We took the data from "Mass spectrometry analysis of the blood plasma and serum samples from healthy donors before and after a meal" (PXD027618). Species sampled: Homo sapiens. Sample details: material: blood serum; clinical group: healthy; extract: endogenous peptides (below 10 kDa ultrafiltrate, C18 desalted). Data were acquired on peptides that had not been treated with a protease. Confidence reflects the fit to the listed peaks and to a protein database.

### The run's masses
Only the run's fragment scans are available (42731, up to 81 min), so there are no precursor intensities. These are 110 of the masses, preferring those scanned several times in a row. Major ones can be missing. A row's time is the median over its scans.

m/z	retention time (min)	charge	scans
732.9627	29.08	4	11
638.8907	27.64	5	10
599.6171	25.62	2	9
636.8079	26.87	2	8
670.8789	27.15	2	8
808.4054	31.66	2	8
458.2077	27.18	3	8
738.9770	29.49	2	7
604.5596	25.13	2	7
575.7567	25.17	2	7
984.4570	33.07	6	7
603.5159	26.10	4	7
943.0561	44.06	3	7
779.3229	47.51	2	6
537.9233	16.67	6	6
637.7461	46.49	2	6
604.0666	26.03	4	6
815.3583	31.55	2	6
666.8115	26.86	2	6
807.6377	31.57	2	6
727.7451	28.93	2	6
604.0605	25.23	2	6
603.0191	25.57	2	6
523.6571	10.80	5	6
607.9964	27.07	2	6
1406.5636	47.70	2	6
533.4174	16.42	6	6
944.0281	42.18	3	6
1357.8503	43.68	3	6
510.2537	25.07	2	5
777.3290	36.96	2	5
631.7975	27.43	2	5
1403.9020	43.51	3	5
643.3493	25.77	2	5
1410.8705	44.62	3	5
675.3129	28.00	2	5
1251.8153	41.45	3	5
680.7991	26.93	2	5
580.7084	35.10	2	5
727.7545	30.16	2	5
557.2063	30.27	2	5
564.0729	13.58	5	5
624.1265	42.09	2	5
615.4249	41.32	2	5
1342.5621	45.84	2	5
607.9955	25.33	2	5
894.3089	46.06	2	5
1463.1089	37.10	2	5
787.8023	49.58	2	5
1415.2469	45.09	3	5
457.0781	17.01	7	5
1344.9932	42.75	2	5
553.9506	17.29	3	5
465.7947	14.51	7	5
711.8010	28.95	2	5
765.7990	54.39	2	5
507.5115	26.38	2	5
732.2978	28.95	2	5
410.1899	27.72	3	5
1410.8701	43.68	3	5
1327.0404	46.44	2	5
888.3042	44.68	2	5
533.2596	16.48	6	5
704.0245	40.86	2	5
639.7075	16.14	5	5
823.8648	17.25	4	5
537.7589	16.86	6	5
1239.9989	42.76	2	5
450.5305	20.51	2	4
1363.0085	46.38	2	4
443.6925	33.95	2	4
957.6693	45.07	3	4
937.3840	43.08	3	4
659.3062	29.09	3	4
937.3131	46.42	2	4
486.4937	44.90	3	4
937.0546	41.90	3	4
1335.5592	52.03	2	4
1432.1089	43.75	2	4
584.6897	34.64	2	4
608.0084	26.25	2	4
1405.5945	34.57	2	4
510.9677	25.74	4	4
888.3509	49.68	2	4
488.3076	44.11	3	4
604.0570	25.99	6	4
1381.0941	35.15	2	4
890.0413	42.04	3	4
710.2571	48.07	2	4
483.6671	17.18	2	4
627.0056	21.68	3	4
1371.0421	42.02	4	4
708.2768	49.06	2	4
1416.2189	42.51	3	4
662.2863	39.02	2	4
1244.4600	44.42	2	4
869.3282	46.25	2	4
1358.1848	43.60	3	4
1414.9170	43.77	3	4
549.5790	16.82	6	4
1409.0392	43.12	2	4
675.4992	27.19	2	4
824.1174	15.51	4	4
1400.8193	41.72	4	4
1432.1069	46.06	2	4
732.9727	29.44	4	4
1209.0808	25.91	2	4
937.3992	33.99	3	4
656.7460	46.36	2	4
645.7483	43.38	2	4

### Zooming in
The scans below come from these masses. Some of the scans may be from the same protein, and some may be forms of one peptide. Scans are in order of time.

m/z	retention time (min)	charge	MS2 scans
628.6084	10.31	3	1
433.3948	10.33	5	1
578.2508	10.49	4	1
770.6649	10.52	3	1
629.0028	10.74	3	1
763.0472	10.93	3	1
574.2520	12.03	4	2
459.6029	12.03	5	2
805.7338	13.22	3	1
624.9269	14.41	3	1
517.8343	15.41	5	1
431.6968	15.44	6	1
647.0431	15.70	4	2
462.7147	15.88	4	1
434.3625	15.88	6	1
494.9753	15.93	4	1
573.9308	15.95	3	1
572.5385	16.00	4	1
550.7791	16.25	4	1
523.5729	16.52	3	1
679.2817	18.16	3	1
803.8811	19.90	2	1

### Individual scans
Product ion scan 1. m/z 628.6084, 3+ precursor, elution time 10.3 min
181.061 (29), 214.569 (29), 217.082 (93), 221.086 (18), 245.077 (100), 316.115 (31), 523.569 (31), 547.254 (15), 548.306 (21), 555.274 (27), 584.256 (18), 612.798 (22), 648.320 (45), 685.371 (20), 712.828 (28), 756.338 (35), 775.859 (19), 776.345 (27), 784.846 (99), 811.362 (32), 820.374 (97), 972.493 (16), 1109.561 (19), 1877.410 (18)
Ion assignments: {"y5": 548.306, "y6": 685.371, "y9": 972.493, "y10": 1109.561, "y10++": 555.274, "y11++": 612.798, "y12++": 648.320, "y13++": 712.828, "y14++": 756.338, "y15++": 784.846, "y15+++": 523.569, "y16++": 820.374, "y16+++": 547.254, "b2": 245.077, "b3": 316.115, "y15-H2O++": 775.859, "y15-NH3++": 776.345, "y16-H2O++": 811.362, "a2": 217.082}
Proposed sequence: DEAGSEADHEGTHSTKRG, high, 99%
Protein: Fibrinogen alpha chain (FGA, P02671)

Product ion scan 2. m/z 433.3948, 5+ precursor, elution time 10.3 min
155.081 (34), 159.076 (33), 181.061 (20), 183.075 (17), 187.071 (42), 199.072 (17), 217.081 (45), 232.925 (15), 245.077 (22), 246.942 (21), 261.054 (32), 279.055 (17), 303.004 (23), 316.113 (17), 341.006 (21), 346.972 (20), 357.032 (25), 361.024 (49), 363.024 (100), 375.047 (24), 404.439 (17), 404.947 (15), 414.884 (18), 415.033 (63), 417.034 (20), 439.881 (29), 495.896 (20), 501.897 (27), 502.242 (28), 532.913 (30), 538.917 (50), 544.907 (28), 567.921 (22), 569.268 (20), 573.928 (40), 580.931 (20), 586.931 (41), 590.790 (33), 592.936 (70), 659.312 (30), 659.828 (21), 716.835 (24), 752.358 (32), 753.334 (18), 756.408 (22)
Ion assignments: {"y7": 756.408, "y11++": 590.790, "y12++": 659.312, "y12+++": 439.881, "y13++": 716.835, "y14++": 752.358, "y14+++": 501.897, "y16+++": 573.928, "y17+++": 592.936, "b2": 187.071, "b3": 316.113, "a2": 159.076}
Proposed sequence: ADEAGSEADHEGTHSTKRGHA, fairly high, 90%
Protein: Fibrinogen alpha chain (FGA, P02671)

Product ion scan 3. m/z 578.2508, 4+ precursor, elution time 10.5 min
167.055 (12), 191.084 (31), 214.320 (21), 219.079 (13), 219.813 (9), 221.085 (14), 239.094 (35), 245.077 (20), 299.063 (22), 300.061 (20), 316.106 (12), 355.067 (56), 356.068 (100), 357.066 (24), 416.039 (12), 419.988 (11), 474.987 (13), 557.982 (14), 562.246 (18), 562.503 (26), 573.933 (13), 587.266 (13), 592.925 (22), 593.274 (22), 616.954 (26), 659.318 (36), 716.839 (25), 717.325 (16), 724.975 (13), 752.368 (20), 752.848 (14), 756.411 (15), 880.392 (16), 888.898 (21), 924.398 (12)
Against scan 2, the neutral mass is about 147.04 Da heavier. Recurring here: scan 2's y7, y12++, y13++, y14++ and y16+++.
Ion assignments: {"y7": 756.411, "y12++": 659.318, "y13++": 716.839, "y14++": 752.368, "y16+++": 573.933, "y17++": 888.898, "b2": 219.079, "y17-NH3++": 880.392, "a2": 191.084}
Proposed sequence: M[+15.9949]ADEAGSEADHEGTHSTKRGHA, fairly high, 90%
Protein: Fibrinogen alpha chain (FGA, P02671)

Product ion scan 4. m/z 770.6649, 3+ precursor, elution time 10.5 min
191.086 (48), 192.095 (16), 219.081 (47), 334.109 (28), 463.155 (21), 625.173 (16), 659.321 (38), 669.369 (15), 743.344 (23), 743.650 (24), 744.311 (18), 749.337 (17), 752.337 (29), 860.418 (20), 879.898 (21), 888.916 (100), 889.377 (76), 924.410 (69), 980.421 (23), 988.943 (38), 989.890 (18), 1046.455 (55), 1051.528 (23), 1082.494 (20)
The same neutral mass as scan 3, at another charge and at about the same time. Recurring here: scan 3's b2, y12++ and y17++.
Ion assignments: {"y6": 669.369, "y10": 1051.528, "y12++": 659.321, "y17++": 888.916, "y18++": 924.410, "y19++": 988.943, "y20++": 1046.455, "b2": 219.081, "b3": 334.109, "b4": 463.155, "y14-H2O++": 743.344, "y17-H2O++": 879.898, "y19-NH3++": 980.421, "a2": 191.086}
Proposed sequence: M[+15.9949]ADEAGSEADHEGTHSTKRGHA, fairly high, 90%
Protein: Fibrinogen alpha chain (FGA, P02671)

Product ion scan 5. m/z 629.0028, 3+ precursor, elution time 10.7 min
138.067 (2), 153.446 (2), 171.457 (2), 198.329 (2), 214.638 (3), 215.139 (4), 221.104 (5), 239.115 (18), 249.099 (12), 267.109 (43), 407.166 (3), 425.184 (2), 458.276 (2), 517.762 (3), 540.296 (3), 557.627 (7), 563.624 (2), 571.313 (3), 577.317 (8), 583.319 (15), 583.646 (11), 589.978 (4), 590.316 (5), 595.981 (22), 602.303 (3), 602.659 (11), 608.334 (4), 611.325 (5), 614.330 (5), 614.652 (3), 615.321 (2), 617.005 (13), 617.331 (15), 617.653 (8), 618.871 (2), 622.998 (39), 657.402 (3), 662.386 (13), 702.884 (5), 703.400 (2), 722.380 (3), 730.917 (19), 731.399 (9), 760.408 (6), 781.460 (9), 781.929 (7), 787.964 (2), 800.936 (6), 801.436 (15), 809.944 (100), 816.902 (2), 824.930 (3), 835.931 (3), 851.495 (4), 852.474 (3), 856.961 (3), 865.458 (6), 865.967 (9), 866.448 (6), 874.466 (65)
Ion assignments: {"y2": 215.139, "y4": 458.276, "y6": 657.402, "y8": 851.495, "y11++": 618.871, "y12++": 662.386, "y13++": 730.917, "y15++": 809.944, "y16++": 874.466, "y16+++": 583.319, "b2": 267.109, "b4": 425.184, "b9++": 517.762, "b15++": 835.931, "y15-H2O++": 800.936, "y15-NH3++": 801.436, "y16-H2O++": 865.458, "y16-NH3++": 865.967, "b2-H2O": 249.099, "b4-H2O": 407.166, "a2": 239.115, "p-H2O+++": 622.998}
Proposed sequence: HEGTHSTKRGHAKSRPV, high, 99%
Protein: Fibrinogen alpha chain (FGA, P02671)

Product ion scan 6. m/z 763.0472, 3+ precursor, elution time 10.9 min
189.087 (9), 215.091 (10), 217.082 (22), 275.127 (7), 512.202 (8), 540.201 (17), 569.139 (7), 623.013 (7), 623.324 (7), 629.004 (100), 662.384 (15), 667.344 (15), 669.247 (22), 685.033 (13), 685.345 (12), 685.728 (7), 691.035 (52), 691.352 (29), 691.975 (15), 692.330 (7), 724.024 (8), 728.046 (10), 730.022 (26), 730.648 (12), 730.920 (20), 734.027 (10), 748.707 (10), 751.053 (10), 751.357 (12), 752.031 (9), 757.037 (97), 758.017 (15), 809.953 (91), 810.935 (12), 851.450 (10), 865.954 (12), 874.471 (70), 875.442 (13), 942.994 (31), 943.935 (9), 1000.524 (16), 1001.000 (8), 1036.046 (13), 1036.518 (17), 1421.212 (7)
Against scan 5, this peptide measures about 402.13 Da heavier. Shared peaks include scan 5's y12++, y13++, y15++ and y16++. Moved by the same mass: that scan's b2 to 669.247 (b6 here).
Ion assignments: {"y12++": 662.384, "y13++": 730.920, "y15++": 809.953, "y16++": 874.471, "y17++": 942.994, "y18++": 1000.524, "y18+++": 667.344, "y19++": 1036.046, "b2": 217.082, "b5": 540.201, "b6": 669.247, "y16-NH3++": 865.954, "a2": 189.087, "p-H2O+++": 757.037}
Proposed sequence: SEADHEGTHSTKRGHAKSRPV, fairly high, 90%
Protein: Fibrinogen alpha chain (FGA, P02671)

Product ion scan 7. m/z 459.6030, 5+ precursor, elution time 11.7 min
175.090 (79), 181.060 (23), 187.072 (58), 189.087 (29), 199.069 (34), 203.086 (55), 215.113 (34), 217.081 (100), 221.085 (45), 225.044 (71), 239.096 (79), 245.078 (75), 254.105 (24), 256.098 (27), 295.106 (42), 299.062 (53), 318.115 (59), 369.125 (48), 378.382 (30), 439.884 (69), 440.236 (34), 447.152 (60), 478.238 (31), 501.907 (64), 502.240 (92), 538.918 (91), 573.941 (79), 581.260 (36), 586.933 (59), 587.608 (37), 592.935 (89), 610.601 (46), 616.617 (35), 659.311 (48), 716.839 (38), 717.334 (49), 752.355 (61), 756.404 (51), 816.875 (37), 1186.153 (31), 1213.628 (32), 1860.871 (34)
Against scan 4, this peptide measures about 15.99 Da lighter. Recurring here: that scan's y12++. Shifted by that mass: that scan's b2 to 203.086, b3 to 318.115, b4 to 447.152.
Ion assignments: {"y4": 440.236, "y7": 756.404, "y12++": 659.311, "y12+++": 439.884, "y13++": 716.839, "y14++": 752.355, "y14+++": 501.907, "y15++": 816.875, "y16+++": 573.941, "y17+++": 592.935, "y18+++": 616.617, "b2": 203.086, "b3": 318.115, "b4": 447.152, "a2": 175.090, "y14+++ isotope": 502.240}
Proposed sequence: MADEAGSEADHEGTHSTKRGHA, high, 99%
Protein: Fibrinogen alpha chain (FGA, P02671)

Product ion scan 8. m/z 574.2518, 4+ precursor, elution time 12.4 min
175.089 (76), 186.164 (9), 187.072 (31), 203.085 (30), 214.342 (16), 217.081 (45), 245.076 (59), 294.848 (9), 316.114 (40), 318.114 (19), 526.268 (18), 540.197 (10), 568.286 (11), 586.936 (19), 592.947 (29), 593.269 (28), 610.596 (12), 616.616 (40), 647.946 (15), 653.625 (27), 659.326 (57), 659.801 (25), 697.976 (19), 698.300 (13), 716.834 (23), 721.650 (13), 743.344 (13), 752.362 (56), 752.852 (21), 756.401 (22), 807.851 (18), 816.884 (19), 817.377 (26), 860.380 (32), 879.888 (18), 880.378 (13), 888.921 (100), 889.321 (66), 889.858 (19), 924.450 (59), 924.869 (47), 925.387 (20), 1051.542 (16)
Same neutral mass as scan 7, at another charge. Recurring here: scan 7's b3, y7, y12++, y13++, y14++, y15++, y17+++ and y18+++.
Ion assignments: {"y7": 756.401, "y10": 1051.542, "y10++": 526.268, "y12++": 659.326, "y13++": 716.834, "y14++": 752.362, "y15++": 816.884, "y16++": 860.380, "y17++": 888.921, "y17+++": 592.947, "y18+++": 616.616, "y20+++": 697.976, "y21+++": 721.650, "b2": 203.085, "b3": 318.114, "y14-H2O++": 743.344, "y17-H2O++": 879.888, "y17-NH3++": 880.378, "a2": 175.089, "int. AD": 187.072, "int. SE": 217.081, "int. DE": 245.076, "int. ADE": 316.114}
Proposed sequence: MADEAGSEADHEGTHSTKRGHA, high, 99%
Protein: Fibrinogen alpha chain (FGA, P02671)

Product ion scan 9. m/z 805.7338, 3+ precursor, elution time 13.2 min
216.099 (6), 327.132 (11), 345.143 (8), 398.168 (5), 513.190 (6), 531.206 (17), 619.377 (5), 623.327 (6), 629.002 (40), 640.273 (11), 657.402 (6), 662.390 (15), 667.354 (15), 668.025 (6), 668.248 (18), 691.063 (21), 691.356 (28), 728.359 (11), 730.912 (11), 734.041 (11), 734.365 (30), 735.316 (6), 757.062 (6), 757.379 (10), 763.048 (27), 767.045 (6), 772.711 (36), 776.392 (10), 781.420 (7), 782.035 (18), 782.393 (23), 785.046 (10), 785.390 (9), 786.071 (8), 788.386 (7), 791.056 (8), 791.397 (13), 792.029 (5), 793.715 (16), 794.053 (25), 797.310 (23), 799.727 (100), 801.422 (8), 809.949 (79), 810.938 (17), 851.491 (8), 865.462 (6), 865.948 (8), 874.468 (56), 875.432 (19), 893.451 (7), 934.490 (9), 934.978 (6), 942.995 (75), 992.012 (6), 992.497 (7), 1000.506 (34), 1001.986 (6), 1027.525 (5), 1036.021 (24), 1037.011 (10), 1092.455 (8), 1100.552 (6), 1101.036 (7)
Against scan 6, this peptide measures about 128.06 Da heavier. Recurring here: scan 6's y12++, y13++, y15++, y16++, y17++ and y18++. Moved by the same mass: that scan's b2 to 345.143 (b4 here), b6 to 797.310 (b8 here).
Ion assignments: {"y6": 657.402, "y8": 851.491, "y12++": 662.390, "y13++": 730.912, "y15++": 809.949, "y16++": 874.468, "y17++": 942.995, "y18++": 1000.506, "y19++": 1036.021, "y20++": 1100.552, "y20+++": 734.041, "y21+++": 763.048, "b3": 216.099, "b4": 345.143, "b6": 531.206, "b8": 797.310, "b11": 1092.455, "b21++": 1101.036, "y15-NH3++": 801.422, "y16-H2O++": 865.462, "y16-NH3++": 865.948, "y17-NH3++": 934.490, "y18-NH3++": 992.012, "y19-NH3++": 1027.525, "b4-H2O": 327.132, "b5-H2O": 398.168, "b6-H2O": 513.190, "p-H2O+++": 799.727}
Proposed sequence: AGSEADHEGTHSTKRGHAKSRPV, high, 99%
Protein: Fibrinogen alpha chain (FGA, P02671)

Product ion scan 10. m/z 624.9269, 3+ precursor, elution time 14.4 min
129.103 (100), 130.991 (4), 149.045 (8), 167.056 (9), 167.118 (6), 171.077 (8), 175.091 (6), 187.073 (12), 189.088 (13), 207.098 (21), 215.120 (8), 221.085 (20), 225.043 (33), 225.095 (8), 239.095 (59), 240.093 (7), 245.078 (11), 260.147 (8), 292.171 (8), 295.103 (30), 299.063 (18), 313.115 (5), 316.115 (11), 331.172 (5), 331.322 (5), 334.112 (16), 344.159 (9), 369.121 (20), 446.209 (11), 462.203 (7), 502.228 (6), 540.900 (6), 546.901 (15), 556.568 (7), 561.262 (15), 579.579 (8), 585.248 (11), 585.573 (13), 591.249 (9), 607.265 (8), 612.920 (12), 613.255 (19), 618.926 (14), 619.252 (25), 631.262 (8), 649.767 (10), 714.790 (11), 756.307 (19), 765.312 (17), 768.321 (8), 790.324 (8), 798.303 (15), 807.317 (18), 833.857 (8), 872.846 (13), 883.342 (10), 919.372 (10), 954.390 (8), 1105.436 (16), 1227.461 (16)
Ion assignments: {"y2": 207.098, "y3": 344.159, "y5": 502.228, "y6": 631.262, "y7": 768.321, "y8": 883.342, "y9": 954.390, "y13++": 649.767, "y16++": 807.317, "y17++": 872.846, "b2": 260.147, "b4": 446.209, "b8": 790.324, "b9": 919.372, "b11": 1105.436, "b14++": 714.790, "b15++": 765.312, "b16++": 833.857, "y2-H2O": 189.088, "y6-H2O": 613.255, "y16-H2O++": 798.303, "b15-H2O++": 756.307, "p-H2O+++": 618.926, "p-NH3+++": 619.252, "int. ADE": 316.115}
Proposed sequence: KMADEAGSEADHEGTHST, high, 99%
Protein: Fibrinogen alpha chain (FGA, P02671)

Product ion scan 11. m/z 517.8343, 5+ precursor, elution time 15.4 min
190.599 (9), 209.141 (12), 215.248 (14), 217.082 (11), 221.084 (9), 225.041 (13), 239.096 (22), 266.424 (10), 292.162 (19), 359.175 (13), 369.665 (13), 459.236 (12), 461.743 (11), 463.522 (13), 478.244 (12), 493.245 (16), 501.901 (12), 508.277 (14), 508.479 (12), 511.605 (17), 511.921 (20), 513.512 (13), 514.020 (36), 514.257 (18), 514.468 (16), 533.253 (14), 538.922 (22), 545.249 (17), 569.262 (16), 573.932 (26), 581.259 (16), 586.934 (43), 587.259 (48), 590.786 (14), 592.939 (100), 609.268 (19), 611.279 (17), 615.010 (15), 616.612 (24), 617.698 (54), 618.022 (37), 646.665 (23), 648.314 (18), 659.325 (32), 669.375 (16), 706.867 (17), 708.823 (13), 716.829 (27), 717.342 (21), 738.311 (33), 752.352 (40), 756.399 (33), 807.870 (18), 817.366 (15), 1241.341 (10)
Relative to scan 7, this peptide measures about 291.16 Da heavier. Recurring here: that scan's y7, y12++, y13++, y14++, y14+++, y16+++, y17+++ and y18+++. Moved by the same mass: scan 7's b3 to 609.268 (b5 here), b4 to 738.311 (b6 here).
Ion assignments: {"y6": 669.375, "y7": 756.399, "y11++": 590.786, "y12++": 659.325, "y13++": 716.829, "y14++": 752.352, "y14+++": 501.901, "y16+++": 573.932, "y17+++": 592.939, "y18+++": 616.612, "b2": 292.162, "b5": 609.268, "b6": 738.311, "b6++": 369.665, "y15-H2O++": 807.870}
Proposed sequence: YKMADEAGSEADHEGTHSTKRGHA, fairly high, 90%
Protein: Fibrinogen alpha chain (FGA, P02671)

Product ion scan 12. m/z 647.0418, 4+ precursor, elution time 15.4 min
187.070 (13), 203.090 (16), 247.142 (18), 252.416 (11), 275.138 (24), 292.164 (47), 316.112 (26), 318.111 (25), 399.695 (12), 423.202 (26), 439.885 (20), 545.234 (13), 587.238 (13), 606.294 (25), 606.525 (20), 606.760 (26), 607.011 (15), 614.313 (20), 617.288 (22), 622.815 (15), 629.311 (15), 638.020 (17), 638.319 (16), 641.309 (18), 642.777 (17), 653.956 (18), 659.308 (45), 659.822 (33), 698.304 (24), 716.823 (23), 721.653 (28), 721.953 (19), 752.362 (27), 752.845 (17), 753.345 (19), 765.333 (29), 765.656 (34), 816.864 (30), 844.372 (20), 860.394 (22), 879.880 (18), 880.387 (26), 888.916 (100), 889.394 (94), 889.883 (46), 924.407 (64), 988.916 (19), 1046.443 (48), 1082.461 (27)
The same neutral mass as scan 11, in a different charge state and at about the same time. The peaks in common include that scan's b2, y13++ and y14++.
Ion assignments: {"y12+++": 439.885, "y13++": 716.823, "y14++": 752.362, "y15++": 816.864, "y16++": 860.394, "y17++": 888.916, "y18++": 924.407, "y20++": 1046.443, "y21+++": 721.653, "y22+++": 765.333, "b2": 292.164, "b3": 423.202, "b10": 1082.461, "y17-NH3++": 880.387, "b2-NH3": 275.138, "p-NH3++++": 642.777, "int. AD": 187.070, "int. ADE": 316.112, "int. MAD": 318.111}
Proposed sequence: YKMADEAGSEADHEGTHSTKRGHA, fairly high, 90%
Protein: Fibrinogen alpha chain (FGA, P02671)

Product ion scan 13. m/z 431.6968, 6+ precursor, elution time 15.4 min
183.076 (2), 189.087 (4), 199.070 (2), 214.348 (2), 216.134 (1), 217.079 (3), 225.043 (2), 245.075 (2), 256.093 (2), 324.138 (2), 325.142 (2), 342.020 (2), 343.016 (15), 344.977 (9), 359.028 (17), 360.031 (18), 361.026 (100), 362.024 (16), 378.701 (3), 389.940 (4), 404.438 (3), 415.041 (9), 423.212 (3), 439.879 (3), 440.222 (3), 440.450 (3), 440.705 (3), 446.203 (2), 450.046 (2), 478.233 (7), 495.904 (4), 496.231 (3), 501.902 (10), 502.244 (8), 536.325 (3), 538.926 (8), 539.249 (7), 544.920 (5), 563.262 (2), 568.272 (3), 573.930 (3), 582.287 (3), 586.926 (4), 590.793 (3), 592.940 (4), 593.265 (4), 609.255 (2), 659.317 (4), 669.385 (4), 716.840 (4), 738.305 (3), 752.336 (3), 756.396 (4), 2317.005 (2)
The same neutral mass as scan 12, at another charge and at about the same time. The peaks in common include scan 12's b3, y12+++ and y13++.
Ion assignments: {"y6": 669.385, "y11++": 590.793, "y12++": 659.317, "y12+++": 439.879, "y13++": 716.840, "y13+++": 478.233, "y14+++": 501.902, "y15+++": 544.920, "y16+++": 573.930, "y17+++": 592.940, "b3": 423.212, "b6": 738.305, "y11-NH3++": 582.287}
Proposed sequence: YKMADEAGSEADHEGTHSTKRGHA, fairly high, 90%
Protein: Fibrinogen alpha chain (FGA, P02671)

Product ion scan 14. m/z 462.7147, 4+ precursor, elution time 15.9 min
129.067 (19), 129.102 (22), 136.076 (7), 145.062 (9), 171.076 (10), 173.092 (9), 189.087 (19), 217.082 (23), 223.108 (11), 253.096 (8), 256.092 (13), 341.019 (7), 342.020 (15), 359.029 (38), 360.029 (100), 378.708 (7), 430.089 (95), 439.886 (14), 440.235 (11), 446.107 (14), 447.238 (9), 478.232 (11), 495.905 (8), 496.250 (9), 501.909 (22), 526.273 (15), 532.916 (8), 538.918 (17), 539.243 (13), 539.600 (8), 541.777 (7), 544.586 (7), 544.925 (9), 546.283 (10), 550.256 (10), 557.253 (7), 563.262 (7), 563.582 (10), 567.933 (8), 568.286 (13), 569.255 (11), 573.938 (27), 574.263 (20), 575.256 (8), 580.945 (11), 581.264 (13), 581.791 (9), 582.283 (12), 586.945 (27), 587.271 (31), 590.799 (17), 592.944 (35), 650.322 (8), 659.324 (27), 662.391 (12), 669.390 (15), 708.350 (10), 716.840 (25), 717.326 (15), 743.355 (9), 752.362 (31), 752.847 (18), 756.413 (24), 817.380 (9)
Against scan 2, this peptide measures about 315.11 Da lighter. Shared peaks include scan 2's y11++, y12++, y12+++, y13++, y14++, y14+++, y16+++ and y17+++.
Ion assignments: {"y4": 440.235, "y6": 669.390, "y7": 756.413, "y7++": 378.708, "y8++": 447.238, "y10++": 526.273, "y11++": 590.799, "y12++": 659.324, "y12+++": 439.886, "y13++": 716.840, "y13+++": 478.232, "y14++": 752.362, "y14+++": 501.909, "y15+++": 544.925, "y16+++": 573.938, "y17+++": 592.944, "b2": 129.067, "b17+++": 586.945, "y11-H2O++": 581.791, "y11-NH3++": 582.283, "y12-H2O++": 650.322, "y14-H2O++": 743.355}
Proposed sequence: AGSEADHEGTHSTKRGHA, high, 99%
Protein: Fibrinogen alpha chain (FGA, P02671)

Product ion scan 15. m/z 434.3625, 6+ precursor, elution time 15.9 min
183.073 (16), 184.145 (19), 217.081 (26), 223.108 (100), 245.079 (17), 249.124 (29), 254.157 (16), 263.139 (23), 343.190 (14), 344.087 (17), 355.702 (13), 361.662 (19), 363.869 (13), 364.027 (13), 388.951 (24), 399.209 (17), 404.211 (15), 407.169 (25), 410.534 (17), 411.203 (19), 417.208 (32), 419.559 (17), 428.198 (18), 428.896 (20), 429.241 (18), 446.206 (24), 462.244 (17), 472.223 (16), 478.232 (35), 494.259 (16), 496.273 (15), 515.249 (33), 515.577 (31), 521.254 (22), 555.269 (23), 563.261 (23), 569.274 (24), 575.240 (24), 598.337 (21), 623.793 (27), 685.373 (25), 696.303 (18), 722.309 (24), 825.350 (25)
Ion assignments: {"y5": 598.337, "y6": 685.373, "y6++": 343.190, "y8++": 462.244, "y10++": 555.269, "y11++": 623.793, "y13+++": 478.232, "b6": 696.303, "b7": 825.350, "b5-H2O": 563.261, "a2": 223.108, "int. KMAD": 446.206}
Proposed sequence: SYKMADEAGSEADHEGTHSTKRGH, fairly high, 90%
Protein: Fibrinogen alpha chain (FGA, P02671)

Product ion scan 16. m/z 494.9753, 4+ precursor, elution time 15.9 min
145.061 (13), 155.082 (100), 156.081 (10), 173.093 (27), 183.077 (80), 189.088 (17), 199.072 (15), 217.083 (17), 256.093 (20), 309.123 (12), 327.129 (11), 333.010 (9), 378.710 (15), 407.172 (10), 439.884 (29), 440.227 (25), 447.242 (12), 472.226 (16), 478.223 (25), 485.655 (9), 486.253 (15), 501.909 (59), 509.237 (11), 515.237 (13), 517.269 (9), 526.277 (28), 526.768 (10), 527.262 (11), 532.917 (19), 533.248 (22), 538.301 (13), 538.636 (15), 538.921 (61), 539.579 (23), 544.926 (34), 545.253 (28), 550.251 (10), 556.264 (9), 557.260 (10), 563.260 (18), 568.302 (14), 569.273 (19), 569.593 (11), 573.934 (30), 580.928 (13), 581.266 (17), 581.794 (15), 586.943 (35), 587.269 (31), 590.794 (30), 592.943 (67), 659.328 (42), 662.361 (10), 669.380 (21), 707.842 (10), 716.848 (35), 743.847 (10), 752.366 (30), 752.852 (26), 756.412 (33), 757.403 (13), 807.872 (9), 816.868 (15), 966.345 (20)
Relative to scan 14, the neutral mass is about 129.04 Da heavier. Shared peaks include scan 14's y12+++, y13++, y13+++, y14++, y14+++, y15+++, y16+++ and y17+++.
Ion assignments: {"y6": 669.380, "y7": 756.412, "y7++": 378.710, "y8++": 447.242, "y10++": 526.277, "y11++": 590.794, "y12++": 659.328, "y12+++": 439.884, "y13++": 716.848, "y13+++": 478.223, "y14++": 752.366, "y14+++": 501.909, "y15++": 816.868, "y15+++": 544.926, "y16+++": 573.934, "y17+++": 592.943, "y10-H2O++": 517.269, "y11-H2O++": 581.794, "y13-H2O++": 707.842, "y14-NH3++": 743.847, "y15-H2O++": 807.872, "b2-H2O": 183.077, "b4-H2O": 327.129, "a2": 173.093, "int. GS": 145.061, "int. ST": 189.088, "int. SE-H2O": 199.072, "int. SE": 217.083}
Proposed sequence: EAGSEADHEGTHSTKRGHA, high, 99%
Protein: Fibrinogen alpha chain (FGA, P02671)

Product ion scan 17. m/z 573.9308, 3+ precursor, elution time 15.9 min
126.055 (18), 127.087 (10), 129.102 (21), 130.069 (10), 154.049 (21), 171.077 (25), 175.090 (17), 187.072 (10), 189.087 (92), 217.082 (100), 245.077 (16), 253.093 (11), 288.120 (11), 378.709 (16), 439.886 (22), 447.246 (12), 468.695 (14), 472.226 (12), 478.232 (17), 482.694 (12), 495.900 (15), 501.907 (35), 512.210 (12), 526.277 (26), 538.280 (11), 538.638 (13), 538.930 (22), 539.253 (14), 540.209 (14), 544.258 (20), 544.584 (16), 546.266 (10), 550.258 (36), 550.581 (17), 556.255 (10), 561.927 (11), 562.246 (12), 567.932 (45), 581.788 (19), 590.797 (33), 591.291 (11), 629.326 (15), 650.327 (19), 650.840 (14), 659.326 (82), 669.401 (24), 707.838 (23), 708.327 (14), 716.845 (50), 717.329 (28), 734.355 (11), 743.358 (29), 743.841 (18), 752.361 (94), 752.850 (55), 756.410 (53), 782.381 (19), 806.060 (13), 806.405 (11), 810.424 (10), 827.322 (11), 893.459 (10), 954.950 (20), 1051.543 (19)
Against scan 14, this peptide measures about 128.06 Da lighter. Recurring here: scan 14's y8++, y10++, y11++, y12++, y13++, y13+++, y14++ and y14+++.
Ion assignments: {"y7": 756.410, "y7++": 378.709, "y8++": 447.246, "y10": 1051.543, "y10++": 526.277, "y11++": 590.797, "y12++": 659.326, "y13++": 716.845, "y13+++": 478.232, "y14++": 752.361, "y14+++": 501.907, "b2": 217.082, "b3": 288.120, "b5": 540.209, "b8": 827.322, "b9++": 482.694, "y11-H2O++": 581.788, "y12-H2O++": 650.327, "y13-H2O++": 707.838, "y13-NH3++": 708.327, "y14-H2O++": 743.358, "y14-NH3++": 743.841, "a2": 189.087, "a5": 512.210, "p-H2O+++": 567.932, "int. AD": 187.072, "int. DH": 253.093}
Proposed sequence: SEADHEGTHSTKRGHA, fairly high, 90%
Protein: Fibrinogen alpha chain (FGA, P02671)

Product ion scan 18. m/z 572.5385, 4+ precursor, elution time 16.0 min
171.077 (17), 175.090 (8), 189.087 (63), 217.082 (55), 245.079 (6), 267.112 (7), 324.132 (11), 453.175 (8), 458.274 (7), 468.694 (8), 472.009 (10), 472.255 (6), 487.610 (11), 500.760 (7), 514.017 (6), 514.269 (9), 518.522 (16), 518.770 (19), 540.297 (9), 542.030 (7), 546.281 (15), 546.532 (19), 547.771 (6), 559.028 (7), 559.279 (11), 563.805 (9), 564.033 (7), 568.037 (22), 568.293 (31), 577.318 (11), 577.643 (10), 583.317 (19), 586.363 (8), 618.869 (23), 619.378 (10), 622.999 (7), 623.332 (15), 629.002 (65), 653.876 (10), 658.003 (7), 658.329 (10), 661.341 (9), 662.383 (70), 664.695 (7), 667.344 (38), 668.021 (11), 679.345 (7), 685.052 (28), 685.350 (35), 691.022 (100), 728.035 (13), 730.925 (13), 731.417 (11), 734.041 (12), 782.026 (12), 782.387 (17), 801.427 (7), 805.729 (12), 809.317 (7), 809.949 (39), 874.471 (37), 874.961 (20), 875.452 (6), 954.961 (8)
Same neutral mass as scan 6, at another charge, but 5 min later. Shared peaks include that scan's b2, y12++, y15++, y16++ and y18+++.
Ion assignments: {"y4": 458.274, "y5": 586.363, "y11++": 618.869, "y12++": 662.383, "y13+++": 487.610, "y15++": 809.949, "y15+++": 540.297, "y16++": 874.471, "y16+++": 583.317, "y17+++": 629.002, "y18+++": 667.344, "y18++++": 500.760, "y19+++": 691.022, "y19++++": 518.522, "y20+++": 734.041, "b2": 217.082, "y12-NH3++": 653.876, "y15-NH3++": 801.427, "b8-H2O": 809.317, "a2": 189.087, "p-H2O++++": 568.037, "int. ADH": 324.132, "int. EADH": 453.175, "y19++++ isotope": 518.770, "p-H2O++++ isotope": 568.293}
Proposed sequence: SEADHEGTHSTKRGHAKSRPV, high, 99%
Protein: Fibrinogen alpha chain (FGA, P02671)

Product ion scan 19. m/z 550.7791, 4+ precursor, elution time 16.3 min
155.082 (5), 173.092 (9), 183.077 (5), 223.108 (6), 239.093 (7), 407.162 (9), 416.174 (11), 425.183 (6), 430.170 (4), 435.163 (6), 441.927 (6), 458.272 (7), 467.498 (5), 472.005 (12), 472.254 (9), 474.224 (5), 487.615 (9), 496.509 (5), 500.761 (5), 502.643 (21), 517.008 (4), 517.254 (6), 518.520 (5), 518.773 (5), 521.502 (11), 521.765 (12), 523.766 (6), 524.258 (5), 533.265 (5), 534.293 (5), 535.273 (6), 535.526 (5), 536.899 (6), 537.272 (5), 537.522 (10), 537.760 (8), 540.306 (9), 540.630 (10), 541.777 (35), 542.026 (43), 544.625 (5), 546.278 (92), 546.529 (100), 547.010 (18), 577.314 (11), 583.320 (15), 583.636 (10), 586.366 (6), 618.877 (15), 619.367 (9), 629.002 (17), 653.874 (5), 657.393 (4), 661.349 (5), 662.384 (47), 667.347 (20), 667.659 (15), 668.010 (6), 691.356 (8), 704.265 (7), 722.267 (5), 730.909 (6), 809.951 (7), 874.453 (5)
Against scan 6, this peptide measures about 87.03 Da lighter. Shared peaks include that scan's y12++, y13++, y15++, y16++ and y18+++.
Ion assignments: {"y4": 458.272, "y5": 586.366, "y6": 657.393, "y11++": 618.877, "y12++": 662.384, "y12+++": 441.927, "y13++": 730.909, "y13+++": 487.615, "y15++": 809.951, "y15+++": 540.306, "y16++": 874.453, "y16+++": 583.320, "y17+++": 629.002, "y17++++": 472.005, "y18+++": 667.347, "y18++++": 500.761, "y19++++": 518.520, "y12-NH3++": 653.874, "b2-H2O": 183.077, "b4-H2O": 435.163, "b7-H2O": 722.267, "b8-H2O++": 430.170, "a2": 173.092, "p-H2O++++": 546.278, "p-NH3++++": 546.529, "y17++++ isotope": 472.254, "y19++++ isotope": 518.773}
Proposed sequence: EADHEGTHSTKRGHAKSRPV, high, 99%
Protein: Fibrinogen alpha chain (FGA, P02671)

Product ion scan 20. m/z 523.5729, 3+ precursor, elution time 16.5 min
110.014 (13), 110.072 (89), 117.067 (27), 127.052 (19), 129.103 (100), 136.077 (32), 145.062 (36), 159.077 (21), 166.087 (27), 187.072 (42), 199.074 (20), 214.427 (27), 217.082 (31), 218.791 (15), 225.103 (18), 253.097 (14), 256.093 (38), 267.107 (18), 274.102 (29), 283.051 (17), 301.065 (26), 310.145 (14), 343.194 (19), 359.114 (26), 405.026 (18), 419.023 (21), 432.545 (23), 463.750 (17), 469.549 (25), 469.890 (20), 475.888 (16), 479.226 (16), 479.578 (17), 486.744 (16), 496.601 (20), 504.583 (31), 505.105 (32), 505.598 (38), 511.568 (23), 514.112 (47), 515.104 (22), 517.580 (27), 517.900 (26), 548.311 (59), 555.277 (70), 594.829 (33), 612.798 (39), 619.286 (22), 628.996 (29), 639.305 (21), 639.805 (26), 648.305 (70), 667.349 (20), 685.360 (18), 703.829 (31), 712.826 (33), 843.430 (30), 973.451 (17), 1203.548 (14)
Relative to scan 1, the neutral mass is about 315.11 Da lighter. Shared peaks include that scan's y5, y10++, y11++, y12++ and y13++.
Ion assignments: {"y5": 548.311, "y6++": 343.194, "y8": 843.430, "y9++": 486.744, "y10++": 555.277, "y11++": 612.798, "y12++": 648.305, "y13++": 712.826, "b2": 145.062, "b3": 274.102, "y12-H2O++": 639.305, "y12-NH3++": 639.805, "y13-H2O++": 703.829, "b2-H2O": 127.052, "b3-H2O": 256.093, "a2": 117.067, "p-NH3+++": 517.900, "immonium H": 110.072}
Proposed sequence: GSEADHEGTHSTKRG, high, 99%
Protein: Fibrinogen alpha chain (FGA, P02671)

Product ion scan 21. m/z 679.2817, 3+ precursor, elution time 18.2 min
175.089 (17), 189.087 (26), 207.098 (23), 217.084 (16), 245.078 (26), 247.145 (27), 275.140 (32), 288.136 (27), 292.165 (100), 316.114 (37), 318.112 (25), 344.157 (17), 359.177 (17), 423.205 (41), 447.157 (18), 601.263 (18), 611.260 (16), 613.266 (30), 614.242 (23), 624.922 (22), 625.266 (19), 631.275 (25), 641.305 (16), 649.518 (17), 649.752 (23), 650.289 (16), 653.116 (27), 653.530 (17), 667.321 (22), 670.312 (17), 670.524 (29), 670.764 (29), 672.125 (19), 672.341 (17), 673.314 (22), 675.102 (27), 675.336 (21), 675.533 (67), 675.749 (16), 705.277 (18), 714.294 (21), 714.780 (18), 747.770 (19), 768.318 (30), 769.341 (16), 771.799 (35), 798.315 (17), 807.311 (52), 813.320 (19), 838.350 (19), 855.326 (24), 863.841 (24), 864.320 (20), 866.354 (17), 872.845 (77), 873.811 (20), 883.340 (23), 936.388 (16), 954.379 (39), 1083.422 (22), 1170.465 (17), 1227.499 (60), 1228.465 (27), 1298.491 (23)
Compared with scan 10, this peptide measures about 163.06 Da heavier. The peaks in common include that scan's y2, y3, y6, y7, y8, y9, y16++ and y17++. Moved by the same mass: scan 10's b2 to 423.205 (b3 here).
Ion assignments: {"y2": 207.098, "y3": 344.157, "y6": 631.275, "y7": 768.318, "y8": 883.340, "y9": 954.379, "y10": 1083.422, "y11": 1170.465, "y12": 1227.499, "y12++": 614.242, "y14++": 714.294, "y15++": 771.799, "y16++": 807.311, "y17++": 872.845, "y18+++": 624.922, "b2": 292.165, "b3": 423.205, "y2-H2O": 189.087, "y6-H2O": 613.266, "y14-H2O++": 705.277, "y16-H2O++": 798.315, "y17-H2O++": 863.841, "b2-NH3": 275.140, "b9-NH3": 936.388, "int. SE": 217.084, "int. DE": 245.078, "int. ADE": 316.114, "int. MAD": 318.112, "int. MADE": 447.157}
Proposed sequence: YKMADEAGSEADHEGTHST, high, 99%
Protein: Fibrinogen alpha chain (FGA, P02671)

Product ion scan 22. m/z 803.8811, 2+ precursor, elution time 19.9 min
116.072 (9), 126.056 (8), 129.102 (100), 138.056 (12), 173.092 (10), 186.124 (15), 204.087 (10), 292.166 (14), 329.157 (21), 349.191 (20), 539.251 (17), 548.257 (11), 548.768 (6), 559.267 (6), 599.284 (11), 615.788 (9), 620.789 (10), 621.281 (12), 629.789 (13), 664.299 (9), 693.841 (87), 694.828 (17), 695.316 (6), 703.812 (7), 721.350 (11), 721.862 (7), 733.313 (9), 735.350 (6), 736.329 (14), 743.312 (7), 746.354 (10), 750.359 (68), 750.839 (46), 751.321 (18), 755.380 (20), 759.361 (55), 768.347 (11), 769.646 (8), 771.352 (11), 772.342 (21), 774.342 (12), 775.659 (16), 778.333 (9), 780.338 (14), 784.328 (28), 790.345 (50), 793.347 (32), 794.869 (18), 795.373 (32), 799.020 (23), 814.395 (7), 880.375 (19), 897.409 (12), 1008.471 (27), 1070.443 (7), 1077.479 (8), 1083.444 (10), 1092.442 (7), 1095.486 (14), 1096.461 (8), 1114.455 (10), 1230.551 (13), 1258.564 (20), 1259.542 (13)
Ion assignments: {"y3": 349.191, "y5": 599.284, "b3": 329.157, "b6": 664.299, "b7": 793.347, "b8": 880.375, "b9": 1008.471, "b10++": 548.257, "b11": 1258.564, "b11++": 629.789, "b12++": 693.841, "b13++": 759.361, "b10-H2O": 1077.479, "b10-H2O++": 539.251, "b11-H2O++": 620.789, "b11-NH3++": 621.281, "b13-H2O++": 750.359, "b13-NH3++": 750.839, "p-H2O++": 794.869, "p-NH3++": 795.373, "int. YK": 292.166}
Proposed sequence: RGDSTFESKSYKMA, high, 99%
Protein: Fibrinogen alpha chain (FGA, P02671)

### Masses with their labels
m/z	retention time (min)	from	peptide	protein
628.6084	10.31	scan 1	DEAGSEADHEGTHSTKRG	FGA
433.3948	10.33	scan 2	ADEAGSEADHEGTHSTKRGHA	FGA
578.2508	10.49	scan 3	M[+15.9949]ADEAGSEADHEGTHSTKRGHA	FGA
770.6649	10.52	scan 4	M[+15.9949]ADEAGSEADHEGTHSTKRGHA	FGA
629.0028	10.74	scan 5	HEGTHSTKRGHAKSRPV	FGA
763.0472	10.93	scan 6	SEADHEGTHSTKRGHAKSRPV	FGA
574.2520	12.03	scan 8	MADEAGSEADHEGTHSTKRGHA	FGA
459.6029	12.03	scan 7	MADEAGSEADHEGTHSTKRGHA	FGA
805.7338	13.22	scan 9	AGSEADHEGTHSTKRGHAKSRPV	FGA
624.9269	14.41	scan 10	KMADEAGSEADHEGTHST	FGA
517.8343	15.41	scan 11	YKMADEAGSEADHEGTHSTKRGHA	FGA
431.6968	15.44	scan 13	YKMADEAGSEADHEGTHSTKRGHA	FGA
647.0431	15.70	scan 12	YKMADEAGSEADHEGTHSTKRGHA	FGA
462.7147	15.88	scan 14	AGSEADHEGTHSTKRGHA	FGA
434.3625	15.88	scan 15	SYKMADEAGSEADHEGTHSTKRGH	FGA
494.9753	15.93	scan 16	EAGSEADHEGTHSTKRGHA	FGA
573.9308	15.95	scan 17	SEADHEGTHSTKRGHA	FGA
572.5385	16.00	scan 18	SEADHEGTHSTKRGHAKSRPV	FGA
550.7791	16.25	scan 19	EADHEGTHSTKRGHAKSRPV	FGA
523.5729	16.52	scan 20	GSEADHEGTHSTKRG	FGA
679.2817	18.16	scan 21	YKMADEAGSEADHEGTHST	FGA
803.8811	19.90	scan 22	RGDSTFESKSYKMA	FGA

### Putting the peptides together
- Scans 1, 2, 3, 4, 5, 6, 7, 8, 9, 10, 11, 12, 13, 14, 15, 16, 17, 18, 19, 20, 21 and 22: 16 peptides of Fibrinogen alpha chain (FGA, P02671). These scans cover residues 591-629 of its 866 residues.